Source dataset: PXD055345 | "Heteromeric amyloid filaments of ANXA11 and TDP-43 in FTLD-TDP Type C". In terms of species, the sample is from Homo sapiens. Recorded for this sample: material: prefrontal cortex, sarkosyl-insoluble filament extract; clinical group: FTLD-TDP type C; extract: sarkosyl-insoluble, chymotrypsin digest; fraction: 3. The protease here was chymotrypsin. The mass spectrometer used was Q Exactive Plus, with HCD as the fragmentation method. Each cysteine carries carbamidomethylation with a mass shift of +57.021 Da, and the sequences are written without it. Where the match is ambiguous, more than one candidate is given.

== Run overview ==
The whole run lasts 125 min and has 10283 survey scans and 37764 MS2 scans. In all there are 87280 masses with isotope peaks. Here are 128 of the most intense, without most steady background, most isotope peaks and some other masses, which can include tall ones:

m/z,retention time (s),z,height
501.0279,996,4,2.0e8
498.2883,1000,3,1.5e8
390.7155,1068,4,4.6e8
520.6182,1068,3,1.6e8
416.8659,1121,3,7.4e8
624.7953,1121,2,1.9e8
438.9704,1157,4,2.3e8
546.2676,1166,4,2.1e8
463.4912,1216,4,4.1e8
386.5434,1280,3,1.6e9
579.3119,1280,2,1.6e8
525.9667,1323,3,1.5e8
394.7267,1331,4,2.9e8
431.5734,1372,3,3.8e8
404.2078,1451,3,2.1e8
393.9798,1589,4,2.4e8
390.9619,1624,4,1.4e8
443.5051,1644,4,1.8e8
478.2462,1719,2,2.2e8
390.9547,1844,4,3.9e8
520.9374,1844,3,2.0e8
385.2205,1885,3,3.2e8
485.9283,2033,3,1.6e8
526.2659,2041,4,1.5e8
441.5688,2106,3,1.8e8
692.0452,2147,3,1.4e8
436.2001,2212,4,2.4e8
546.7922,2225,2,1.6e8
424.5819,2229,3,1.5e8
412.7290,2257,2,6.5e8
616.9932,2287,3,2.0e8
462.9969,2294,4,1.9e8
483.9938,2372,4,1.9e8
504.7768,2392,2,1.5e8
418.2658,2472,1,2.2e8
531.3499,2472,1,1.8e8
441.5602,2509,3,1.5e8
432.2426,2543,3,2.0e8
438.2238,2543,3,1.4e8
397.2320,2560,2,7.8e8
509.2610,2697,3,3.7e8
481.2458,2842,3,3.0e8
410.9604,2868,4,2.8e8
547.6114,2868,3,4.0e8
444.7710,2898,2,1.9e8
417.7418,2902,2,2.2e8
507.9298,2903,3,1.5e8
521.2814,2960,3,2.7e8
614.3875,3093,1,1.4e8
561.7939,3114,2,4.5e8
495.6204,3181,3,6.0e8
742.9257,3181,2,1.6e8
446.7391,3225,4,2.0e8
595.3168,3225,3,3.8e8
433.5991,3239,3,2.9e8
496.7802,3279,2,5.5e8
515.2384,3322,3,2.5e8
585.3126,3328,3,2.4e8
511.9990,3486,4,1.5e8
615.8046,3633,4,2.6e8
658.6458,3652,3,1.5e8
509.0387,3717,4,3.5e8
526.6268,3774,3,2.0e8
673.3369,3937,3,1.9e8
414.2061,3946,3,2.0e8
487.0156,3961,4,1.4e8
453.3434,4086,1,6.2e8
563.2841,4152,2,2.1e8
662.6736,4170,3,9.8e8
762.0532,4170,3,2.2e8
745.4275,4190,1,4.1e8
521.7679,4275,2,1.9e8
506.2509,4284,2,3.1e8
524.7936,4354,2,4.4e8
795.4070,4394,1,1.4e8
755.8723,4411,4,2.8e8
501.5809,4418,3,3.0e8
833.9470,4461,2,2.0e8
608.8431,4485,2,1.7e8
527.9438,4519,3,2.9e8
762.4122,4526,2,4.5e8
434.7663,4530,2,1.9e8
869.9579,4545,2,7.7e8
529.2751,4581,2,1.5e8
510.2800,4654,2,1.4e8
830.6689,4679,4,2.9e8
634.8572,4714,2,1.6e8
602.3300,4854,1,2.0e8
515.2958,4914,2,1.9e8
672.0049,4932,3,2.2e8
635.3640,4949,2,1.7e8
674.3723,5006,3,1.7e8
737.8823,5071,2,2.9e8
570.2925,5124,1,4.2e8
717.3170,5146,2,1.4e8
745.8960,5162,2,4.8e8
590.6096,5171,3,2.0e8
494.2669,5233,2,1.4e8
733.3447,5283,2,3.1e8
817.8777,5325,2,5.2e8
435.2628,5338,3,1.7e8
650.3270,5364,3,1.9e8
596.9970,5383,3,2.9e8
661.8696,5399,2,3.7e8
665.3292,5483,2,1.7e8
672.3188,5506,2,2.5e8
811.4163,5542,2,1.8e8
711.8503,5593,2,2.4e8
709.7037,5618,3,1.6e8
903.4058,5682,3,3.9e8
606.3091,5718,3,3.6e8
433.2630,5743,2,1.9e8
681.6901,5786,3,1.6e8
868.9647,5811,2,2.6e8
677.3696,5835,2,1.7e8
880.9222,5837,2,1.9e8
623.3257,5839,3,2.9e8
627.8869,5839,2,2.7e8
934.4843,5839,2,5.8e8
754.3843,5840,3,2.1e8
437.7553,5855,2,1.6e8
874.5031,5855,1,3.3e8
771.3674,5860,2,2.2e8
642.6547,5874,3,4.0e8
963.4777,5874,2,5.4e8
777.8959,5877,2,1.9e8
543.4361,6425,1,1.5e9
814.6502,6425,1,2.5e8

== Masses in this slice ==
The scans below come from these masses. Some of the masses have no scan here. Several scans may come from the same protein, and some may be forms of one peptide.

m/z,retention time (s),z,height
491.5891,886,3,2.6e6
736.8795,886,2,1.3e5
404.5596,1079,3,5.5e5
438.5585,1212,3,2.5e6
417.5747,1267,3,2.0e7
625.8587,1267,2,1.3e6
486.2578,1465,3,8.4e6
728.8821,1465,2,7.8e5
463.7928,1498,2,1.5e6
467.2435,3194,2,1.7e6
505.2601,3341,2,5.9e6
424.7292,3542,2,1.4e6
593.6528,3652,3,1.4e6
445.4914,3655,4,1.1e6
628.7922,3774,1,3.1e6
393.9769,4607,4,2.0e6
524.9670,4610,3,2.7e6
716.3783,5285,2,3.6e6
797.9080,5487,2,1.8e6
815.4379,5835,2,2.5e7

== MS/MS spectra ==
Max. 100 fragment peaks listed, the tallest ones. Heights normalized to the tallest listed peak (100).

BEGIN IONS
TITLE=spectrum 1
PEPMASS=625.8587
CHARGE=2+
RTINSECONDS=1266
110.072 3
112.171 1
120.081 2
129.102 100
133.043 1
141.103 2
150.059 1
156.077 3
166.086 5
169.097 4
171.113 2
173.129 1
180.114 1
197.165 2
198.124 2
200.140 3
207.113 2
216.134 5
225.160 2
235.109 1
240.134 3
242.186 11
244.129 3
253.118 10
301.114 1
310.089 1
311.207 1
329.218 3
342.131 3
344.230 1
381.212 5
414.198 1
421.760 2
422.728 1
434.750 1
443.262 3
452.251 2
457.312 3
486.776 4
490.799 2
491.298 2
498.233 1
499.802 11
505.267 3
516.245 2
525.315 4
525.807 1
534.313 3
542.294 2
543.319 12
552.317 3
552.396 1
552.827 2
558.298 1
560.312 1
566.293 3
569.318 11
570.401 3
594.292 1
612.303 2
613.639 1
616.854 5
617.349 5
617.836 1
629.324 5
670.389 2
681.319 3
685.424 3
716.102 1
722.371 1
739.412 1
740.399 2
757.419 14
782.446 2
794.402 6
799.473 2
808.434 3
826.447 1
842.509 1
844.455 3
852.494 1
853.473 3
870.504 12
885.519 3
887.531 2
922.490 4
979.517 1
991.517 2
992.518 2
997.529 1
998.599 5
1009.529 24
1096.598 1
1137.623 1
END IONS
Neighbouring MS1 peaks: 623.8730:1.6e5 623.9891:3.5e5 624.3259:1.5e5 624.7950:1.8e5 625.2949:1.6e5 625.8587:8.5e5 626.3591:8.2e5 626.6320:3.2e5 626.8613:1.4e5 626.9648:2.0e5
Ion assignments: 120.081 (immonium F), 166.086 (y1), 198.124 (int. KS-H2O), 200.140 (int. AK), 216.134 (int. KS), 225.160 (b2-NH3), 235.109 (y2-H2O), 242.186 (b2), 253.118 (y2), 301.114 (int. DNA), 311.207 (b3-H2O), 329.218 (b3), 344.230 (int. KSK), 381.212 (y3), 414.198 (int. IDNA), 452.251 (y4), 457.312 (b4), 490.799 (b9-H2O++), 491.298 (b9-H2O++ M+1), 499.802 (b9++), 505.267 (y9++), 534.313 (b10-H2O++), 543.319 (b10++), 560.312 (y10-H2O++), 566.293 (y5), 569.318 (y10++), 570.401 (b5), 616.854 (precursor-H2O++), 617.349 (precursor-NH3++), 681.319 (y6), 685.424 (b6), 782.446 (b7-NH3), 794.402 (y7), 799.473 (b7), 842.509 (a8), 852.494 (b8-H2O), 853.473 (b8-NH3), 870.504 (b8), 922.490 (y8), 991.517 (y9-H2O), 998.599 (b9), 1009.529 (y9), 1137.623 (y10)
Candidate: IKSKIDNAKSF
Estimated confidence: 99%
Competing matches: none in contention
Protein: Cytoplasmic dynein 1 heavy chain 1 (DYNC1H1, Q14204)

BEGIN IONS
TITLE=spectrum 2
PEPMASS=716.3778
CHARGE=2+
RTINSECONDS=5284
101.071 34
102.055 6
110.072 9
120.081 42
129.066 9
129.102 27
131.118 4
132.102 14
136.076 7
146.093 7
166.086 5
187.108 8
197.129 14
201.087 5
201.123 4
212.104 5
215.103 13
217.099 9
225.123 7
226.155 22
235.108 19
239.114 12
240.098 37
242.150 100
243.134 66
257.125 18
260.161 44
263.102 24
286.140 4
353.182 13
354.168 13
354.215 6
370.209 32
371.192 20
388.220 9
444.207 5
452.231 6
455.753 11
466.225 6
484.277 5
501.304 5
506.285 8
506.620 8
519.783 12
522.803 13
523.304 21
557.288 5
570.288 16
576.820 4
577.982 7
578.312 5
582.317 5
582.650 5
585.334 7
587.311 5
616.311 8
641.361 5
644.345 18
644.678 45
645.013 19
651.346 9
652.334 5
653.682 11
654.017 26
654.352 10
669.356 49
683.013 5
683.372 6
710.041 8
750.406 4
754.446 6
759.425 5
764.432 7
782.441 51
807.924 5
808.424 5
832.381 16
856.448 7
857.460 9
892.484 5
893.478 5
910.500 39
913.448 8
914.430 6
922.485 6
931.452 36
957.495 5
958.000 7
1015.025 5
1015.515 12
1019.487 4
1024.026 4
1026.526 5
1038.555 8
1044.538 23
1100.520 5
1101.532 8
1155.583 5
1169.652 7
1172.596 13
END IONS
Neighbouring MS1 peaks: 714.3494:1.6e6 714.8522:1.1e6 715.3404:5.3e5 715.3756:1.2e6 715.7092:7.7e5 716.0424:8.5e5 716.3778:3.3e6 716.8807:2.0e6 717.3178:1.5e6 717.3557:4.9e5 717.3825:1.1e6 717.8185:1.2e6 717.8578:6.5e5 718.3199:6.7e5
Ion assignments: 101.071 (immonium Q), 120.081 (immonium F), 132.102 (y1), 235.108 (a2), 242.150 (y2-H2O), 243.134 (y2-NH3), 260.161 (y2), 263.102 (b2), 354.215 (int. PKQ), 370.209 (y3-H2O), 371.192 (y3-NH3), 388.220 (y3), 444.207 (int. QTDV), 484.277 (y4-NH3), 501.304 (y4), 570.288 (int. PKQTD), 576.820 (y10-NH3++), 585.334 (y10++), 616.311 (b5), 669.356 (int. PKQTDV), 832.381 (b7), 913.448 (b8-H2O), 914.430 (b8-NH3), 931.452 (b8), 1026.526 (b9-H2O), 1044.538 (b9), 1169.652 (y10), 1172.596 (b10)
Candidate: FDPKQTDVLQQL
Estimated confidence: 99%
Competing matches: none in contention
Protein: Cytoplasmic dynein 1 heavy chain 1 (DYNC1H1, Q14204)

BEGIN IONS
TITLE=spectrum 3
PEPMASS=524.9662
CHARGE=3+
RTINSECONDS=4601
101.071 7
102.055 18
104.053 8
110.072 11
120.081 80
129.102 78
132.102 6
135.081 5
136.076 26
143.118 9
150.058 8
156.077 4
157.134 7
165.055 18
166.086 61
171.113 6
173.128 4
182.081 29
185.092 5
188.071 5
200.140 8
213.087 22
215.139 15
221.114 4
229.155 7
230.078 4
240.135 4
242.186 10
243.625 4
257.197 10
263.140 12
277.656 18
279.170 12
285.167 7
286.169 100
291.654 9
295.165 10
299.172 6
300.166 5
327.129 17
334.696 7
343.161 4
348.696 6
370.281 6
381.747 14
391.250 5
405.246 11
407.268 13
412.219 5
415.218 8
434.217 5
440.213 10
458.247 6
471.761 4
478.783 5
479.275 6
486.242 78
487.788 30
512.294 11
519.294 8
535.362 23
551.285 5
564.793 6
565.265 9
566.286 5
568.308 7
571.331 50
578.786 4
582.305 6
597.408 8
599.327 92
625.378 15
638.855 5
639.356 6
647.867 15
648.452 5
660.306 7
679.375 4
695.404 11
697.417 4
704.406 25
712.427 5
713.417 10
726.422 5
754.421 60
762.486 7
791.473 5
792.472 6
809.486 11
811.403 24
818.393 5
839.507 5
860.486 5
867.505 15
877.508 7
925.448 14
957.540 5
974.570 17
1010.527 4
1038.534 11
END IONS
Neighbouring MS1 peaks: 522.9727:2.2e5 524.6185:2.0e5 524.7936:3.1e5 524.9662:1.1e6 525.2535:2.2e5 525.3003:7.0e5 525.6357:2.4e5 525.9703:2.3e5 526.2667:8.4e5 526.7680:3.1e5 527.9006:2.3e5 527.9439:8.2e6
Ion assignments: 101.071 (a2), 120.081 (immonium F), 166.086 (y1), 185.092 (int. PD-CO), 213.087 (int. PD), 230.078 (int. DN), 242.186 (int. LK), 243.625 (b5++), 257.197 (int. KK), 279.170 (y2), 285.167 (b3), 291.654 (b6-NH3++), 300.166 (b6++), 327.129 (int. PDN), 343.161 (int. DNL), 348.696 (b7++), 370.281 (int. LKK), 381.747 (y6++), 407.268 (y3), 412.219 (int. SNLP), 440.213 (int. NLPD), 458.247 (a5), 478.783 (y8-H2O++), 479.275 (y8-NH3++), 486.242 (b5), 487.788 (y8++), 519.294 (precursor-NH3+++), 535.362 (y4), 568.308 (int. PDNLK), 571.331 (a6), 582.305 (b6-NH3), 599.327 (b6), 638.855 (b12-H2O++), 639.356 (b12-NH3++), 647.867 (b12++), 648.452 (y5), 695.404 (b13-H2O++), 704.406 (b13++), 762.486 (y6), 811.403 (b8), 860.486 (y7-NH3), 877.508 (y7), 925.448 (b9), 957.540 (y8-NH3), 974.570 (y8), 1038.534 (b10)
Candidate: AGRSNLPDNLKKLF
Estimated confidence: 99%
Competing matches: none in contention
Protein: Cytoplasmic dynein 1 heavy chain 1 (DYNC1H1, Q14204)

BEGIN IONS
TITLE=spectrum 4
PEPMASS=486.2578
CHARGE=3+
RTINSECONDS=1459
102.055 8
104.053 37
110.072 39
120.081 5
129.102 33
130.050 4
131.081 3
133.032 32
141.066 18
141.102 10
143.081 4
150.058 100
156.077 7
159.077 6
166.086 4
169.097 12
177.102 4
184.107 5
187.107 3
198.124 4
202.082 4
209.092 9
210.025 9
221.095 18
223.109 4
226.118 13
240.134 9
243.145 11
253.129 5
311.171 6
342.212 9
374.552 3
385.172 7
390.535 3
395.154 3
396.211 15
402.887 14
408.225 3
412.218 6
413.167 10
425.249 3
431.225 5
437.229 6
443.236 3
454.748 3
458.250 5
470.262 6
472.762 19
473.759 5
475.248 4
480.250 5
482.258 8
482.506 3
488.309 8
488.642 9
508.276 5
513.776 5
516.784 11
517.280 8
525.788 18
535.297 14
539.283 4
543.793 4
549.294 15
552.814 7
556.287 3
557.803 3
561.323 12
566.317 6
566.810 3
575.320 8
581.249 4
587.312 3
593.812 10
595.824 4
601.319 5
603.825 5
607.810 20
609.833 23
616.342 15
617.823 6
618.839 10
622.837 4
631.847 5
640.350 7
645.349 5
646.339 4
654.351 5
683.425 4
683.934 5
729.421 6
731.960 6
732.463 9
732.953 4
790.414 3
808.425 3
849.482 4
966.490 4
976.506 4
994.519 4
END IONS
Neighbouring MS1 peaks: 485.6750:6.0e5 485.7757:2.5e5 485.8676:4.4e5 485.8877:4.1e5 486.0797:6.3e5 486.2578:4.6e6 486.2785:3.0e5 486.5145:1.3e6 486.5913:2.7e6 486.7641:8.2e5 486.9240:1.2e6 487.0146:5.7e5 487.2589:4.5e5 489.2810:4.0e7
Ion assignments: 102.055 (immonium E), 104.053 (immonium M), 110.072 (immonium H), 150.058 (y1), 221.095 (y2), 226.118 (b2-NH3), 243.145 (b2), 342.212 (b3), 425.249 (b7++), 473.759 (b8-NH3++), 480.250 (precursor-H2O+++), 516.784 (b9-H2O++), 517.280 (b9-NH3++), 525.788 (b9++), 566.317 (b10-H2O++), 566.810 (b10-NH3++), 575.320 (b10++), 607.810 (y11++), 609.833 (b11-H2O++), 618.839 (b11++), 645.349 (b12-H2O++), 654.351 (b12++), 849.482 (b7)
Candidate: NKVKEHINSVSAM
Estimated confidence: 99%
Competing matches: none in contention
Protein: Cytoplasmic dynein 1 heavy chain 1 (DYNC1H1, Q14204)

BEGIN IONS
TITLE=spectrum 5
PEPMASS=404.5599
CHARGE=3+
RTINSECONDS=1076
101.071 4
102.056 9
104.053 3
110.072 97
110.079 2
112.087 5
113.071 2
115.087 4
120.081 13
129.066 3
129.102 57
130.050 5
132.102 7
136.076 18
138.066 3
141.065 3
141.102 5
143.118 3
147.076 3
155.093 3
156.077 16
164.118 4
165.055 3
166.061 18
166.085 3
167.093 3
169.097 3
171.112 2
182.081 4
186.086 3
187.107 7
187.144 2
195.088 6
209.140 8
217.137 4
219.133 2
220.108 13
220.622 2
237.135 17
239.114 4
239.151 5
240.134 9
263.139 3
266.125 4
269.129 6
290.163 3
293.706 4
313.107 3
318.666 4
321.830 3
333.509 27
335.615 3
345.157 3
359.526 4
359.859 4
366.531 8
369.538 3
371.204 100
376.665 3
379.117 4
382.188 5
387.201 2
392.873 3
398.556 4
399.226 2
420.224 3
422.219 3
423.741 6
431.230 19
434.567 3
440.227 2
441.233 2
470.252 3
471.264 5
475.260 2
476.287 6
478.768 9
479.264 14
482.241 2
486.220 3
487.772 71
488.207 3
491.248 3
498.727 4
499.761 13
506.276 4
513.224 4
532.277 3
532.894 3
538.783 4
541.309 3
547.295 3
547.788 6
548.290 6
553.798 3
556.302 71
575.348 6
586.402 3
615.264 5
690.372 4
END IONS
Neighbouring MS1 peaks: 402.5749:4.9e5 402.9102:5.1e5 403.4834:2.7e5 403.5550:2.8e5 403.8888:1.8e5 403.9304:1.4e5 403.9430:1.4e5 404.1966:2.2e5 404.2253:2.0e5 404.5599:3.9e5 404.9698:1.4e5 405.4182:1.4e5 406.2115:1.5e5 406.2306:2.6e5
Ion assignments: 101.071 (immonium Q), 110.072 (immonium H), 112.087 (immonium R-NH3), 132.102 (y1), 209.140 (a2), 219.133 (y2), 237.135 (b2), 318.666 (b5++), 371.204 (y9+++), 398.556 (precursor-NH3+++), 423.741 (y7++), 476.287 (y4), 478.768 (y8-H2O++), 479.264 (y8-NH3++), 487.772 (y8++), 547.295 (y9-H2O++), 547.788 (y9-NH3++), 548.290 (y9-NH3++ M+1), 556.302 (y9++), 575.348 (y5), 690.372 (y6)
Candidate: VHQRDVTRSL as its M+1 isotope
Estimated confidence: 99%
Competing matches: none in contention
Protein: Cytoplasmic dynein 1 heavy chain 1 (DYNC1H1, Q14204)

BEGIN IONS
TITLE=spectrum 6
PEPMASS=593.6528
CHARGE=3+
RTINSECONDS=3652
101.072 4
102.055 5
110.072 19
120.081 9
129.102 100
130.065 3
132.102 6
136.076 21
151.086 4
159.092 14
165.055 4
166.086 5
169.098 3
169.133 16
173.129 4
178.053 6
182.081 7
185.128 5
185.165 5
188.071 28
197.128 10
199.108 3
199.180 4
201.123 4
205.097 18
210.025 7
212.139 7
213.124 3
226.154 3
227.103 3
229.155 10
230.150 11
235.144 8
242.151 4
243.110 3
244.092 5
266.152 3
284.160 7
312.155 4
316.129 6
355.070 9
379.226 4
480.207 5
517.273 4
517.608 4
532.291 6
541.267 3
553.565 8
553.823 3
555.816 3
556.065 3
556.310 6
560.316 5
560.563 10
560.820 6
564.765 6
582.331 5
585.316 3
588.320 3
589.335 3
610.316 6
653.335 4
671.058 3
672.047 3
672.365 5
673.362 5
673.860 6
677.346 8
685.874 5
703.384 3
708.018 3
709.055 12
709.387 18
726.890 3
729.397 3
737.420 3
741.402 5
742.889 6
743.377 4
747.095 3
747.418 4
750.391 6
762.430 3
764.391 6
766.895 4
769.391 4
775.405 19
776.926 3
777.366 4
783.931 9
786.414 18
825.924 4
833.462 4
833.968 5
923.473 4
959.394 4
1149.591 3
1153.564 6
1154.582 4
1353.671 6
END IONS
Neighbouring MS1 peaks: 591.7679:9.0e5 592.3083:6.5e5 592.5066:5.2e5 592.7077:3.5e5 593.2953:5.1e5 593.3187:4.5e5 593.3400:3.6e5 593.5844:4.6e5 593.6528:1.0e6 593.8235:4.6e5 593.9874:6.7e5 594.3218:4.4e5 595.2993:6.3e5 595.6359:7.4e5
Ion assignments: 102.055 (immonium E), 110.072 (immonium H), 159.092 (immonium W), 205.097 (y1), 212.139 (b2-H2O), 213.124 (b2-NH3), 230.150 (b2), 266.152 (int. PVS-H2O), 284.160 (int. PVS), 316.129 (y2-H2O), 517.273 (y13+++), 517.608 (y13+++ M+1), 677.346 (y11++), 766.895 (y13-NH3++), 769.391 (y6-NH3), 775.405 (y13++), 786.414 (y6), 825.924 (y14++), 923.473 (y7), 1153.564 (y9), 1353.671 (y11)
Candidate: KTPVSITEHPKINEW
Estimated confidence: 99%
Competing matches: none in contention
Protein: Cytoplasmic dynein 1 heavy chain 1 (DYNC1H1, Q14204)

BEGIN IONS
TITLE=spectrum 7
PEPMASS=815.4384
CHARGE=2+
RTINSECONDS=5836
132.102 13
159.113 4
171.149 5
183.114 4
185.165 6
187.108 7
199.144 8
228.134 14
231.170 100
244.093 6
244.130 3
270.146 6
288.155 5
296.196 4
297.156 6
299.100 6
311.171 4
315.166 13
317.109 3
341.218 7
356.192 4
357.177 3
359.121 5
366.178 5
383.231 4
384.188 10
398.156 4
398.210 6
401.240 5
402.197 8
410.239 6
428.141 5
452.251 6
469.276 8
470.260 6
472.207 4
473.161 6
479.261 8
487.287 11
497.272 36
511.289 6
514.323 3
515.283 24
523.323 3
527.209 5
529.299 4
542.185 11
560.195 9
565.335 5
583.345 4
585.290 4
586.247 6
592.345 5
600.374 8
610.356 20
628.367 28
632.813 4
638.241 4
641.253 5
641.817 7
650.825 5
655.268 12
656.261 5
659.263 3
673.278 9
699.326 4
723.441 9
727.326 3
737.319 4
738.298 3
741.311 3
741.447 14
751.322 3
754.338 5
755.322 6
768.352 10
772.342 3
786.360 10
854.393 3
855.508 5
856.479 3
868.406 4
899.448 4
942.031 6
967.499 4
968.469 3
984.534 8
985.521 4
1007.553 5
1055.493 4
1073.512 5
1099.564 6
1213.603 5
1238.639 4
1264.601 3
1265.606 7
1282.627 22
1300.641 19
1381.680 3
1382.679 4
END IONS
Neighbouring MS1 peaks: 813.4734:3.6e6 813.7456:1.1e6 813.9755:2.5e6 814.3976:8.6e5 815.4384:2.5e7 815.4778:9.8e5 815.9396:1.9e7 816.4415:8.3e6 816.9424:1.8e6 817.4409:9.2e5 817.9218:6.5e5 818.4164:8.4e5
Ion assignments: 132.102 (y1), 159.113 (int. VS-CO), 171.149 (int. VV-CO), 187.108 (int. VS), 199.144 (int. VV), 228.134 (b3), 231.170 (y2), 244.093 (int. NE), 244.130 (int. GVS), 270.146 (int. SSI-H2O), 288.155 (int. SSI), 297.156 (b4-H2O), 299.100 (int. DNS-H2O), 315.166 (b4), 317.109 (int. DNS), 341.218 (int. ILN), 357.177 (int. LNE), 359.121 (int. NED), 384.188 (b5-H2O), 401.240 (int. SSII), 402.197 (b5), 470.260 (int. ILNE), 472.207 (int. LNED), 473.161 (int. NEDN), 487.287 (a6), 497.272 (b6-H2O), 515.283 (b6), 600.374 (a7), 610.356 (b7-H2O), 628.367 (b7), 723.441 (b8-H2O), 741.447 (b8), 984.534 (b10), 1099.564 (b11), 1213.603 (b12), 1282.627 (b13-H2O), 1300.641 (b13), 1382.679 (b14-NH3)
Candidate: AGVSSIILNEDNSVVL
Estimated confidence: 99%
Competing matches: none in contention
Protein: Cytoplasmic dynein 1 heavy chain 1 (DYNC1H1, Q14204)

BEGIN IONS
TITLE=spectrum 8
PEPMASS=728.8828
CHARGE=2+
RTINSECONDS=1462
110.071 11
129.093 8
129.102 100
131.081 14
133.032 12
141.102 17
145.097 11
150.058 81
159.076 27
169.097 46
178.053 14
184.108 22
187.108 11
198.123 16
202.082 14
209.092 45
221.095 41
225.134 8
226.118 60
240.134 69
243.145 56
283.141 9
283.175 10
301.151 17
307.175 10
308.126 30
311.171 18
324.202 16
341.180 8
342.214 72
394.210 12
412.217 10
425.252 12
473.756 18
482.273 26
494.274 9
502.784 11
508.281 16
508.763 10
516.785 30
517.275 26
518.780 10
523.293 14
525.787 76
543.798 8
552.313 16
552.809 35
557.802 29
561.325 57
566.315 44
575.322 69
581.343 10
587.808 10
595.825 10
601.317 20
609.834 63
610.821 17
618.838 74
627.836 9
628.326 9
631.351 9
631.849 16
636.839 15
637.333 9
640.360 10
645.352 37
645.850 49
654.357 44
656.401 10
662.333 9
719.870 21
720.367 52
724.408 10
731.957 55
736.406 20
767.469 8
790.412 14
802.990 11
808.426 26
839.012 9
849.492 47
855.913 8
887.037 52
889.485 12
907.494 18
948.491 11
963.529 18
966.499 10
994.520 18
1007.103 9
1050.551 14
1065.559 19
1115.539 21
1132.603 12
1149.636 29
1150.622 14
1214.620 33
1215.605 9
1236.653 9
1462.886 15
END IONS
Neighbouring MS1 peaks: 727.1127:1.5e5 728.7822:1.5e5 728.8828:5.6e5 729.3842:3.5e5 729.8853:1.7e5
Same neutral mass as scan 4, in a different charge state and at about the same time. Recurring here: scan 4's b7, b7++, b9++, b10++, b11++, b12++, y1 and y2.
Ion assignments: 110.071 (immonium H), 131.081 (int. SA-CO), 150.058 (y1), 159.076 (int. SA), 169.097 (int. SV-H2O), 187.108 (int. SV), 202.082 (int. NS), 221.095 (y2), 225.134 (b2-H2O), 226.118 (b2-NH3), 243.145 (b2), 283.141 (int. NSV-H2O), 301.151 (int. NSV), 308.126 (y3), 324.202 (b3-H2O), 342.214 (b3), 425.252 (b7++), 473.756 (b8-NH3++), 482.273 (b8++), 494.274 (int. VKEH), 516.785 (b9-H2O++), 517.275 (b9-NH3++), 525.787 (b9++), 566.315 (b10-H2O++), 575.322 (b10++), 581.343 (b5-H2O), 609.834 (b11-H2O++), 618.838 (b11++), 645.352 (b12-H2O++), 645.850 (b12-NH3++), 654.357 (b12++), 719.870 (precursor-H2O++), 720.367 (precursor-NH3++), 736.406 (b6), 849.492 (b7), 963.529 (b8), 1115.539 (y10), 1132.603 (b10-NH3), 1149.636 (b10), 1214.620 (y11)
Candidate: NKVKEHINSVSAM
Estimated confidence: 99%
Competing matches: none in contention
Protein: Cytoplasmic dynein 1 heavy chain 1 (DYNC1H1, Q14204)

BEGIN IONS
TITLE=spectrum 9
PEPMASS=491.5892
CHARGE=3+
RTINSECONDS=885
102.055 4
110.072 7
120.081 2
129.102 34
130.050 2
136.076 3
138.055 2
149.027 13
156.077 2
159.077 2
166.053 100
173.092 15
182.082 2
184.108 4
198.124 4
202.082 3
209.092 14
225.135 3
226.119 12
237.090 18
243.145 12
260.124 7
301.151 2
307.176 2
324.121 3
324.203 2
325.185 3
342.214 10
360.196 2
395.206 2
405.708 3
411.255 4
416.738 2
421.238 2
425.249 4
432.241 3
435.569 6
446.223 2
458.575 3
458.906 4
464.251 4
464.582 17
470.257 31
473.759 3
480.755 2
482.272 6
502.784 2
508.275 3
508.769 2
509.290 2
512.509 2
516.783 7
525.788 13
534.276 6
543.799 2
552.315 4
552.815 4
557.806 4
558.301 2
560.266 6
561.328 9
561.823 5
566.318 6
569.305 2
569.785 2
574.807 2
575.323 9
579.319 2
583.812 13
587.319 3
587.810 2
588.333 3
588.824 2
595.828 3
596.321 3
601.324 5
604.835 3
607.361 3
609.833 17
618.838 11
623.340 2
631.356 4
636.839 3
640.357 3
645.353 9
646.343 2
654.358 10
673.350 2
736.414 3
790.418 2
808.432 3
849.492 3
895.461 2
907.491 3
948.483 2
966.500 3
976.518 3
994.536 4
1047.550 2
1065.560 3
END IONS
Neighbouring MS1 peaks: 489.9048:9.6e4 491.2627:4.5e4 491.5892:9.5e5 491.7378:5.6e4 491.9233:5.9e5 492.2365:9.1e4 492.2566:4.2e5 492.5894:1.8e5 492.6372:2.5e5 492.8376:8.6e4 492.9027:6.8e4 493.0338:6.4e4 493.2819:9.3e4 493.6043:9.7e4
Relative to scan 4, this peptide measures about 15.99 Da heavier. The peaks in common include that scan's b2, b3, b7, b7++, b9++, b10++, b11++ and b12++. Shifted by that mass: scan 4's y1 to 166.053, y2 to 237.090.
Ion assignments: 102.055 (immonium E), 110.072 (immonium H), 159.077 (int. SA), 166.053 (y1), 173.092 (y2-CH4SO), 202.082 (int. NS), 225.135 (b2-H2O), 226.119 (b2-NH3), 237.090 (y2), 243.145 (b2), 260.124 (y3-CH4SO), 301.151 (int. NSV), 324.121 (y3), 324.203 (b3-H2O), 325.185 (b3-NH3), 342.214 (b3), 360.196 (b6-NH3++), 395.206 (int. KEH), 416.738 (b7-NH3++), 425.249 (b7++), 446.223 (y5-CH4SO), 470.257 (precursor-CH4SO+++), 473.759 (b8-NH3++), 482.272 (b8++), 516.783 (b9-H2O++), 525.788 (b9++), 560.266 (y6-CH4SO), 566.318 (b10-H2O++), 575.323 (b10++), 609.833 (b11-H2O++), 618.838 (b11++), 645.353 (b12-H2O++), 654.358 (b12++), 673.350 (y7-CH4SO), 736.414 (b6), 849.492 (b7)
Candidate: NKVKEHINSVSAM(ox)
Estimated confidence: 99%
Competing matches: none in contention
Protein: Cytoplasmic dynein 1 heavy chain 1 (DYNC1H1, Q14204)

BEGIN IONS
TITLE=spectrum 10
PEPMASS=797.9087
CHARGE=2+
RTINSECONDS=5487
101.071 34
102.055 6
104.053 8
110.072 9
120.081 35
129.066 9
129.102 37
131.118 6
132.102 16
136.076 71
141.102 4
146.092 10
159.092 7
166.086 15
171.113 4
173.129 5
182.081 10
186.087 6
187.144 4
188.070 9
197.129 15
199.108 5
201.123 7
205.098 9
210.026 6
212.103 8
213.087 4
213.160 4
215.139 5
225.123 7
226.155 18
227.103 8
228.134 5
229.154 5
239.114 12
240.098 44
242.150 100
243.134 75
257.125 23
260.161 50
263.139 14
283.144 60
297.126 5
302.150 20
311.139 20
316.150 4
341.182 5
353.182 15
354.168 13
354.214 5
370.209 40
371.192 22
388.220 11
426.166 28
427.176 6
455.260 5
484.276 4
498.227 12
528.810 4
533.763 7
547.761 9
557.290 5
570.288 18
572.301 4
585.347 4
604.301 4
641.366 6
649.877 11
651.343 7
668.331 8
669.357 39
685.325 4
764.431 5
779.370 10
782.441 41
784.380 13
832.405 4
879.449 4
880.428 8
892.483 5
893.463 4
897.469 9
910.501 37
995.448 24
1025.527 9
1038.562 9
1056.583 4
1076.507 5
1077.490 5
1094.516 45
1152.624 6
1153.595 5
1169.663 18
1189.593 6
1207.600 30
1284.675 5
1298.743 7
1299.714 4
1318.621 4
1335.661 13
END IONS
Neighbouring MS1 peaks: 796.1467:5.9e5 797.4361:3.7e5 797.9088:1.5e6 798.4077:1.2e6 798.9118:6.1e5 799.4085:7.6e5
Against scan 2, the neutral mass is about 163.06 Da heavier. The peaks in common include that scan's y1, y2, y3 and y10. Shifted by that mass: scan 2's b2 to 426.166 (b3 here), b5 to 779.370 (b6 here), b7 to 995.448 (b8 here), b8 to 1094.516 (b9 here), b9 to 1207.600 (b10 here).
Ion assignments: 101.071 (immonium Q), 120.081 (immonium F), 132.102 (y1), 136.076 (immonium Y), 213.087 (int. DP), 213.160 (int. VL), 226.155 (int. PK), 242.150 (y2-H2O), 243.134 (y2-NH3), 257.125 (int. QQ), 260.161 (y2), 283.144 (a2), 311.139 (b2), 316.150 (int. TDV), 341.182 (int. DPK), 354.214 (int. PKQ), 370.209 (y3-H2O), 371.192 (y3-NH3), 388.220 (y3), 426.166 (b3), 455.260 (int. PKQT), 484.276 (y4-NH3), 498.227 (b8++), 547.761 (b9++), 570.288 (int. PKQTD), 604.301 (b10++), 668.331 (b11++), 669.357 (int. PKQTDV), 779.370 (b6), 880.428 (b7), 995.448 (b8), 1076.507 (b9-H2O), 1077.490 (b9-NH3), 1094.516 (b9), 1152.624 (y10-NH3), 1169.663 (y10), 1189.593 (b10-H2O), 1207.600 (b10), 1284.675 (y11), 1318.621 (b11-NH3), 1335.661 (b11)
Candidate: YFDPKQTDVLQQL
Estimated confidence: 99%
Competing matches: none in contention
Protein: Cytoplasmic dynein 1 heavy chain 1 (DYNC1H1, Q14204)

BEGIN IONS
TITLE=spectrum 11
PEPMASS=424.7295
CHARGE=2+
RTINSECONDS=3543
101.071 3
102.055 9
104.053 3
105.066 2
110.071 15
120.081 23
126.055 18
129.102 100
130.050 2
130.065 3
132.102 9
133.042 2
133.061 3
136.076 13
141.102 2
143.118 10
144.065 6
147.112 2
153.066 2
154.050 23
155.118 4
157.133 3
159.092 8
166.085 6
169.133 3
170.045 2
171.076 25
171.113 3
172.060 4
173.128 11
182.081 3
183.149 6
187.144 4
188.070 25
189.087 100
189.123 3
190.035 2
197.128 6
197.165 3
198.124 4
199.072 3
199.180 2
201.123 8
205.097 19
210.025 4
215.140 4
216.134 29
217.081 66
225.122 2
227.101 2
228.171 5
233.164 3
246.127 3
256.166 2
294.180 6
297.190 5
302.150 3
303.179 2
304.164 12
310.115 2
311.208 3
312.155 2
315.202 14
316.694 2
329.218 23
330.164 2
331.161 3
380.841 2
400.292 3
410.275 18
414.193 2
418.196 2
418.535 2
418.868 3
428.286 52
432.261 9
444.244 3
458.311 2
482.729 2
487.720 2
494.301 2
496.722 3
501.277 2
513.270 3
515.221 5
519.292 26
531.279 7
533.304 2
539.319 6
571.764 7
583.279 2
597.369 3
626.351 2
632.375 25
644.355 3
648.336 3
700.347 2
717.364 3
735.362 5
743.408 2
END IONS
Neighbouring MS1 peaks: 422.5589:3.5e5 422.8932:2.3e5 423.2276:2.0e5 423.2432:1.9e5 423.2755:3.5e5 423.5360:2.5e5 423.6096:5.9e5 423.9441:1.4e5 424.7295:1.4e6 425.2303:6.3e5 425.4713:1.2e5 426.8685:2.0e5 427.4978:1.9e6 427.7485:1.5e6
Ion assignments: 102.055 (immonium E), 159.092 (immonium W), 189.087 (a2), 199.072 (b2-H2O), 205.097 (y1), 217.081 (b2), 297.190 (int. SKV-H2O), 304.164 (y2), 311.208 (int. LSK-H2O), 312.155 (b3-H2O), 315.202 (int. SKV), 316.694 (y5++), 329.218 (int. LSK), 330.164 (b3), 428.286 (int. LSKV), 432.261 (y3), 501.277 (y4-H2O), 519.292 (y4), 626.351 (b6-H2O), 632.375 (y5), 644.355 (b6), 743.408 (y6-H2O)
Candidate: SELSKVW
Estimated confidence: 95%
Competing matches: none in contention
Protein: Cytoplasmic dynein 1 heavy chain 1 (DYNC1H1, Q14204)

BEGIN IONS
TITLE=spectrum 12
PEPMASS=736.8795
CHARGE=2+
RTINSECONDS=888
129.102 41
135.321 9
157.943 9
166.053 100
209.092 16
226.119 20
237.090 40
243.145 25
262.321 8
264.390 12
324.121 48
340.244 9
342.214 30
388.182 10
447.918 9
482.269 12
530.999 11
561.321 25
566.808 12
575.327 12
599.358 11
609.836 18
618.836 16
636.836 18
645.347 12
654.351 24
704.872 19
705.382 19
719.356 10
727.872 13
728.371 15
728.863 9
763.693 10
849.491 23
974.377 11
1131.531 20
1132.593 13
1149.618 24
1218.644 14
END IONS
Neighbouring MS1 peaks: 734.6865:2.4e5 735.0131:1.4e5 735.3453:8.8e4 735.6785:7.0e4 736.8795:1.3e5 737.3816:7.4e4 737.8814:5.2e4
Same neutral mass as scan 9, in a different charge state and at about the same time. Shared peaks include scan 9's b7, b8++, b10++, b11++, b12++, y1, y2 and y3.
Ion assignments: 166.053 (y1), 226.119 (b2-NH3), 237.090 (y2), 243.145 (b2), 324.121 (y3), 342.214 (b3), 388.182 (int. NSVS), 482.269 (b8++), 566.808 (b10-NH3++), 575.327 (b10++), 599.358 (b5), 609.836 (b11-H2O++), 618.836 (b11++), 645.347 (b12-H2O++), 654.351 (b12++), 727.872 (precursor-H2O++), 728.371 (precursor-NH3++), 849.491 (b7), 1131.531 (y10), 1132.593 (b10-NH3), 1149.618 (b10), 1218.644 (b11-H2O)
Candidate: NKVKEHINSVSAM(ox)
Estimated confidence: 99%
Competing matches: none in contention
Protein: Cytoplasmic dynein 1 heavy chain 1 (DYNC1H1, Q14204)

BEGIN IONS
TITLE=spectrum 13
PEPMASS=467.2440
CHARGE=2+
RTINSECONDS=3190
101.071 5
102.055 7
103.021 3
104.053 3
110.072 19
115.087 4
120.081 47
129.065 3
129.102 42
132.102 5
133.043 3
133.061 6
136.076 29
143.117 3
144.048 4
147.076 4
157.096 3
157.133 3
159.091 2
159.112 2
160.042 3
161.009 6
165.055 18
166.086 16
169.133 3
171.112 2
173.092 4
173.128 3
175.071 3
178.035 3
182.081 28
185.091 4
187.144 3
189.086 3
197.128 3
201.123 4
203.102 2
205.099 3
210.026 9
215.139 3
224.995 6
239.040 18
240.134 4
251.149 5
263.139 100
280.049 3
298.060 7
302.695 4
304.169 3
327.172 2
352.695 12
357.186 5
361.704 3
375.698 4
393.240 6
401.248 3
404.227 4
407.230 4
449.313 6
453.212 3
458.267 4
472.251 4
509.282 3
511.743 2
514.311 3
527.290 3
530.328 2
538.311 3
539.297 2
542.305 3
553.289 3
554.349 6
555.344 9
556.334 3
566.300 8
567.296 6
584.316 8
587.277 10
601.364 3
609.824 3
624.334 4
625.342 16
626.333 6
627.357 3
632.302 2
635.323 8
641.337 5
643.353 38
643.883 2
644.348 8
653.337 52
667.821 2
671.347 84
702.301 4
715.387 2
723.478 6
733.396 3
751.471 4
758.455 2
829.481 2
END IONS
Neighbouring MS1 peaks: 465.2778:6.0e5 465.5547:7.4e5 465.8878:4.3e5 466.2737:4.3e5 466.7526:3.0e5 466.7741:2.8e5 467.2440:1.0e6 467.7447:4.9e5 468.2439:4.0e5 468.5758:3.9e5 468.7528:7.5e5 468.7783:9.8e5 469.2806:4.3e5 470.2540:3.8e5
Ion assignments: 102.055 (a1), 120.081 (immonium F), 143.117 (int. LG-CO), 157.096 (int. SP-CO), 166.086 (y1), 171.112 (int. LG), 173.092 (a2), 185.091 (int. SP), 263.139 (y2), 327.172 (b7-H2O++), 357.186 (b3), 375.698 (b8-H2O++), 509.282 (b5-H2O), 527.290 (b5), 566.300 (b6-H2O), 567.296 (b6-NH3), 584.316 (b6), 643.353 (a7), 653.337 (b7-H2O), 671.347 (b7), 715.387 (y7-H2O), 733.396 (y7)
Candidate: EARLGGSPF
Estimated confidence: 99%
Competing matches: none in contention
Protein: Cytoplasmic dynein 1 heavy chain 1 (DYNC1H1, Q14204)

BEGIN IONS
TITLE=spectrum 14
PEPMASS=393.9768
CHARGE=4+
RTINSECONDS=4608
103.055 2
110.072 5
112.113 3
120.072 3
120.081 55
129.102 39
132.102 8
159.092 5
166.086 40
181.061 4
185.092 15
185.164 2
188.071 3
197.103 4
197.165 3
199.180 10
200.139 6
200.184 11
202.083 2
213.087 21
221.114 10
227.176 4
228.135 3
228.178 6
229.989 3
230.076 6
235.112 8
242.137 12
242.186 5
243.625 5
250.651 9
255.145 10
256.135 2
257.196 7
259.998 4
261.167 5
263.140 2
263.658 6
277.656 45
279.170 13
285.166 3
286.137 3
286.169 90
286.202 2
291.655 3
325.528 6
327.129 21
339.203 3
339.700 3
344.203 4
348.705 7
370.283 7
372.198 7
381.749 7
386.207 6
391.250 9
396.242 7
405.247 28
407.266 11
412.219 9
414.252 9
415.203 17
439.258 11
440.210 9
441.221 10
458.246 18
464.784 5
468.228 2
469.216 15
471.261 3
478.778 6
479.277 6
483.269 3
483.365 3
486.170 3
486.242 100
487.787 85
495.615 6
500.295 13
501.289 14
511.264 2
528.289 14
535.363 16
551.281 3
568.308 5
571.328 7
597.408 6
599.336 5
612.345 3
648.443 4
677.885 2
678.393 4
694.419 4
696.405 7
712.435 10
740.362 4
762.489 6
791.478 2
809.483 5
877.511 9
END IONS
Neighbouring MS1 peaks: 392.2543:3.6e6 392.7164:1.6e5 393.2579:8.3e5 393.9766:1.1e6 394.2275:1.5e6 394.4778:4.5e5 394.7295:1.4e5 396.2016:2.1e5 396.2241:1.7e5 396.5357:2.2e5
The same neutral mass as scan 3, in a different charge state and at about the same time. Shared peaks include that scan's y2, y3, y4, y5, y6, y6++, y7 and y8++.
Ion assignments: 120.081 (immonium F), 166.086 (y1), 185.092 (int. PD-CO), 200.139 (int. NL-CO), 202.083 (int. SN), 213.087 (int. PD), 228.135 (int. NL), 230.076 (int. DN), 235.112 (b5-NH3++), 242.186 (int. LK), 243.625 (b5++), 257.196 (int. KK), 279.170 (y2), 285.166 (b3), 291.655 (b6-NH3++), 325.528 (y8+++), 327.129 (int. PDN), 344.203 (a4), 370.283 (int. LKK), 372.198 (b4), 381.749 (y6++), 407.266 (y3), 412.219 (int. SNLP), 415.203 (int. GRSN), 439.258 (y7++), 458.246 (a5), 468.228 (b5-H2O), 469.216 (b5-NH3), 478.778 (y8-H2O++), 479.277 (y8-NH3++), 483.365 (int. LKKL), 486.242 (b5), 487.787 (y8++), 501.289 (y13+++), 511.264 (b10-NH3++), 535.363 (y4), 568.308 (int. PDNLK), 571.328 (a6), 599.336 (b6), 648.443 (y5), 696.405 (int. PDNLKK), 762.489 (y6), 877.511 (y7)
Candidate: AGRSNLPDNLKKLF
Estimated confidence: 99%
Competing matches: none in contention
Protein: Cytoplasmic dynein 1 heavy chain 1 (DYNC1H1, Q14204)

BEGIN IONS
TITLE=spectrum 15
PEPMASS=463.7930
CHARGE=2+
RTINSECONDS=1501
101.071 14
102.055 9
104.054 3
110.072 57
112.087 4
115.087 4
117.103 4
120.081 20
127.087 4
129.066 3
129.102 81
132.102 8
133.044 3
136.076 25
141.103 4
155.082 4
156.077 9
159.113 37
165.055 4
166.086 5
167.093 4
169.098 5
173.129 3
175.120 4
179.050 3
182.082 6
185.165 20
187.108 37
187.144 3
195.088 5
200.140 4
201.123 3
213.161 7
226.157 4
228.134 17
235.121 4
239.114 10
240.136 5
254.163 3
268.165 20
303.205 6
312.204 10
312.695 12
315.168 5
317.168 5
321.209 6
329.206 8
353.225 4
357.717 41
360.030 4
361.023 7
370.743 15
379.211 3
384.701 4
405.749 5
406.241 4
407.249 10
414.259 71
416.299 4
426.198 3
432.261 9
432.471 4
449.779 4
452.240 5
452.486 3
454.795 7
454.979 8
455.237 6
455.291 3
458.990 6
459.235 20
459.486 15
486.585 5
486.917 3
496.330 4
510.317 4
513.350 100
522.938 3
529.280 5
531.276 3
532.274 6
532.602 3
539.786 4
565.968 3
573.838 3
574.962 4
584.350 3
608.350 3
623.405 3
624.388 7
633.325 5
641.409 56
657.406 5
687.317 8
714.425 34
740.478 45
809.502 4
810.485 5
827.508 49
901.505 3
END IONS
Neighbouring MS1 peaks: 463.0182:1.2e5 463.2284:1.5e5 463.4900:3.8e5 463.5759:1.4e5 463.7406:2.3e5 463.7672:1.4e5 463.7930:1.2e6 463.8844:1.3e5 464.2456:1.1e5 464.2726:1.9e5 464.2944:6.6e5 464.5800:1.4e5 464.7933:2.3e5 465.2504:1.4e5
Ion assignments: 101.071 (immonium Q), 112.087 (immonium R-NH3), 132.102 (y1), 159.113 (a2), 169.098 (b2-H2O), 187.108 (b2), 200.140 (int. VQ-CO), 228.134 (int. VQ), 254.163 (int. PR), 268.165 (b3-H2O), 312.695 (y5-NH3++), 315.168 (int. SVQ), 321.209 (y5++), 370.743 (y6++), 405.749 (y7-NH3++), 414.259 (y7++), 416.299 (y3), 496.330 (y4-NH3), 510.317 (int. QPRK), 513.350 (y4), 624.388 (y5-NH3), 641.409 (y5), 740.478 (y6), 809.502 (y7-H2O), 810.485 (y7-NH3), 827.508 (y7)
Candidate: VSVQPRKL
Estimated confidence: 99%
Competing matches: none in contention
Protein: Cytoplasmic dynein 1 heavy chain 1 (DYNC1H1, Q14204)

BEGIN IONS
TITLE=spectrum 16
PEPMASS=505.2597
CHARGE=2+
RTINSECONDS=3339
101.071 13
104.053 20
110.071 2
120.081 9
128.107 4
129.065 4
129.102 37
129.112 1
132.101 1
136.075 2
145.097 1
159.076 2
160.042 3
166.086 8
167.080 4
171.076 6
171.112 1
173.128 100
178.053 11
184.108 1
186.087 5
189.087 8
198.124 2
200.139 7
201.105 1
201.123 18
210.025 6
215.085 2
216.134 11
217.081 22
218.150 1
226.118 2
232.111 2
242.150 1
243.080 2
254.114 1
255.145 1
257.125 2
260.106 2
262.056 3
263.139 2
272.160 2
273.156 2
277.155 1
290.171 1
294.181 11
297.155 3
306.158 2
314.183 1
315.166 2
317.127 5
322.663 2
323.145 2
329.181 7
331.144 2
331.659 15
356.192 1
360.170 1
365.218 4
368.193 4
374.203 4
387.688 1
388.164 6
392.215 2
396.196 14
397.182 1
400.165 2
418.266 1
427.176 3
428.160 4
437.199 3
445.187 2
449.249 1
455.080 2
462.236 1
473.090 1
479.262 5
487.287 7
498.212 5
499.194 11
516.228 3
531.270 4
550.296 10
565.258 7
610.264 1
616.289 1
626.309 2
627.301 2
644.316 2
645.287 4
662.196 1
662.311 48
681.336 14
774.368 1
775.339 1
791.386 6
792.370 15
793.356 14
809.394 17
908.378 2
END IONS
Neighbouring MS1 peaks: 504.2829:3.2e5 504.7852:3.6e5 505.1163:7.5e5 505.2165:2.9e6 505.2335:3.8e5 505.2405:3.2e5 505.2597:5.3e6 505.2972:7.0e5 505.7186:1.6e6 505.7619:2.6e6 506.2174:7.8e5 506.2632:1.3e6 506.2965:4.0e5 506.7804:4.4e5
Ion assignments: 101.071 (immonium Q), 104.053 (immonium M), 120.081 (immonium F), 166.086 (y1), 173.128 (a2), 201.123 (b2), 257.125 (int. ANA), 277.155 (y2-NH3), 294.181 (y2), 314.183 (int. NAK), 317.127 (int. MAN), 329.181 (b3), 331.144 (int. QMA), 365.218 (y3), 388.164 (int. MANA), 445.187 (int. QMAN), 462.236 (y4-NH3), 479.262 (y4), 550.296 (y5), 681.336 (y6), 792.370 (y7-NH3), 809.394 (y7)
Candidate: SIQMANAKF
Estimated confidence: 99%
Competing matches: none in contention
Protein: Cytoplasmic dynein 1 heavy chain 1 (DYNC1H1, Q14204)

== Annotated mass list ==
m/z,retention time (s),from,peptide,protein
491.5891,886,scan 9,NKVKEHINSVSAM(ox),DYNC1H1
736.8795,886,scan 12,NKVKEHINSVSAM(ox),DYNC1H1
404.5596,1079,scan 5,VHQRDVTRSL as its M+1 isotope,DYNC1H1
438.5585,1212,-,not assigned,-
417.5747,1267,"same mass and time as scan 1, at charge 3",IKSKIDNAKSF,DYNC1H1
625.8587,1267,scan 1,IKSKIDNAKSF,DYNC1H1
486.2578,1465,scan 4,NKVKEHINSVSAM,DYNC1H1
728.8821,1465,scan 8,NKVKEHINSVSAM,DYNC1H1
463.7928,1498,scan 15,VSVQPRKL,DYNC1H1
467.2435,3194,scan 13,EARLGGSPF,DYNC1H1
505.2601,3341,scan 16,SIQMANAKF,DYNC1H1
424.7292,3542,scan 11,SELSKVW,DYNC1H1
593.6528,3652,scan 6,KTPVSITEHPKINEW,DYNC1H1
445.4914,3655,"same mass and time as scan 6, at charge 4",KTPVSITEHPKINEW,DYNC1H1
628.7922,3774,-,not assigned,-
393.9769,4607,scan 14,AGRSNLPDNLKKLF,DYNC1H1
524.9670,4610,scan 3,AGRSNLPDNLKKLF,DYNC1H1
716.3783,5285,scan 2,FDPKQTDVLQQL,DYNC1H1
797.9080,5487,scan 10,YFDPKQTDVLQQL,DYNC1H1
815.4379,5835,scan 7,AGVSSIILNEDNSVVL,DYNC1H1

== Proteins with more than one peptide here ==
- Scans 1, 2, 3, 4, 5, 6, 7, 8, 9, 10, 11, 12, 13, 14, 15 and 16: 12 peptides of Cytoplasmic dynein 1 heavy chain 1 (DYNC1H1, Q14204). These scans cover residues 1334-1340, 1352-1359, 1495-1507, 1659-1674, 1687-1701, 1816-1836, 1845-1866, 1897-1905 and 2023-2036 of its 4646 residues.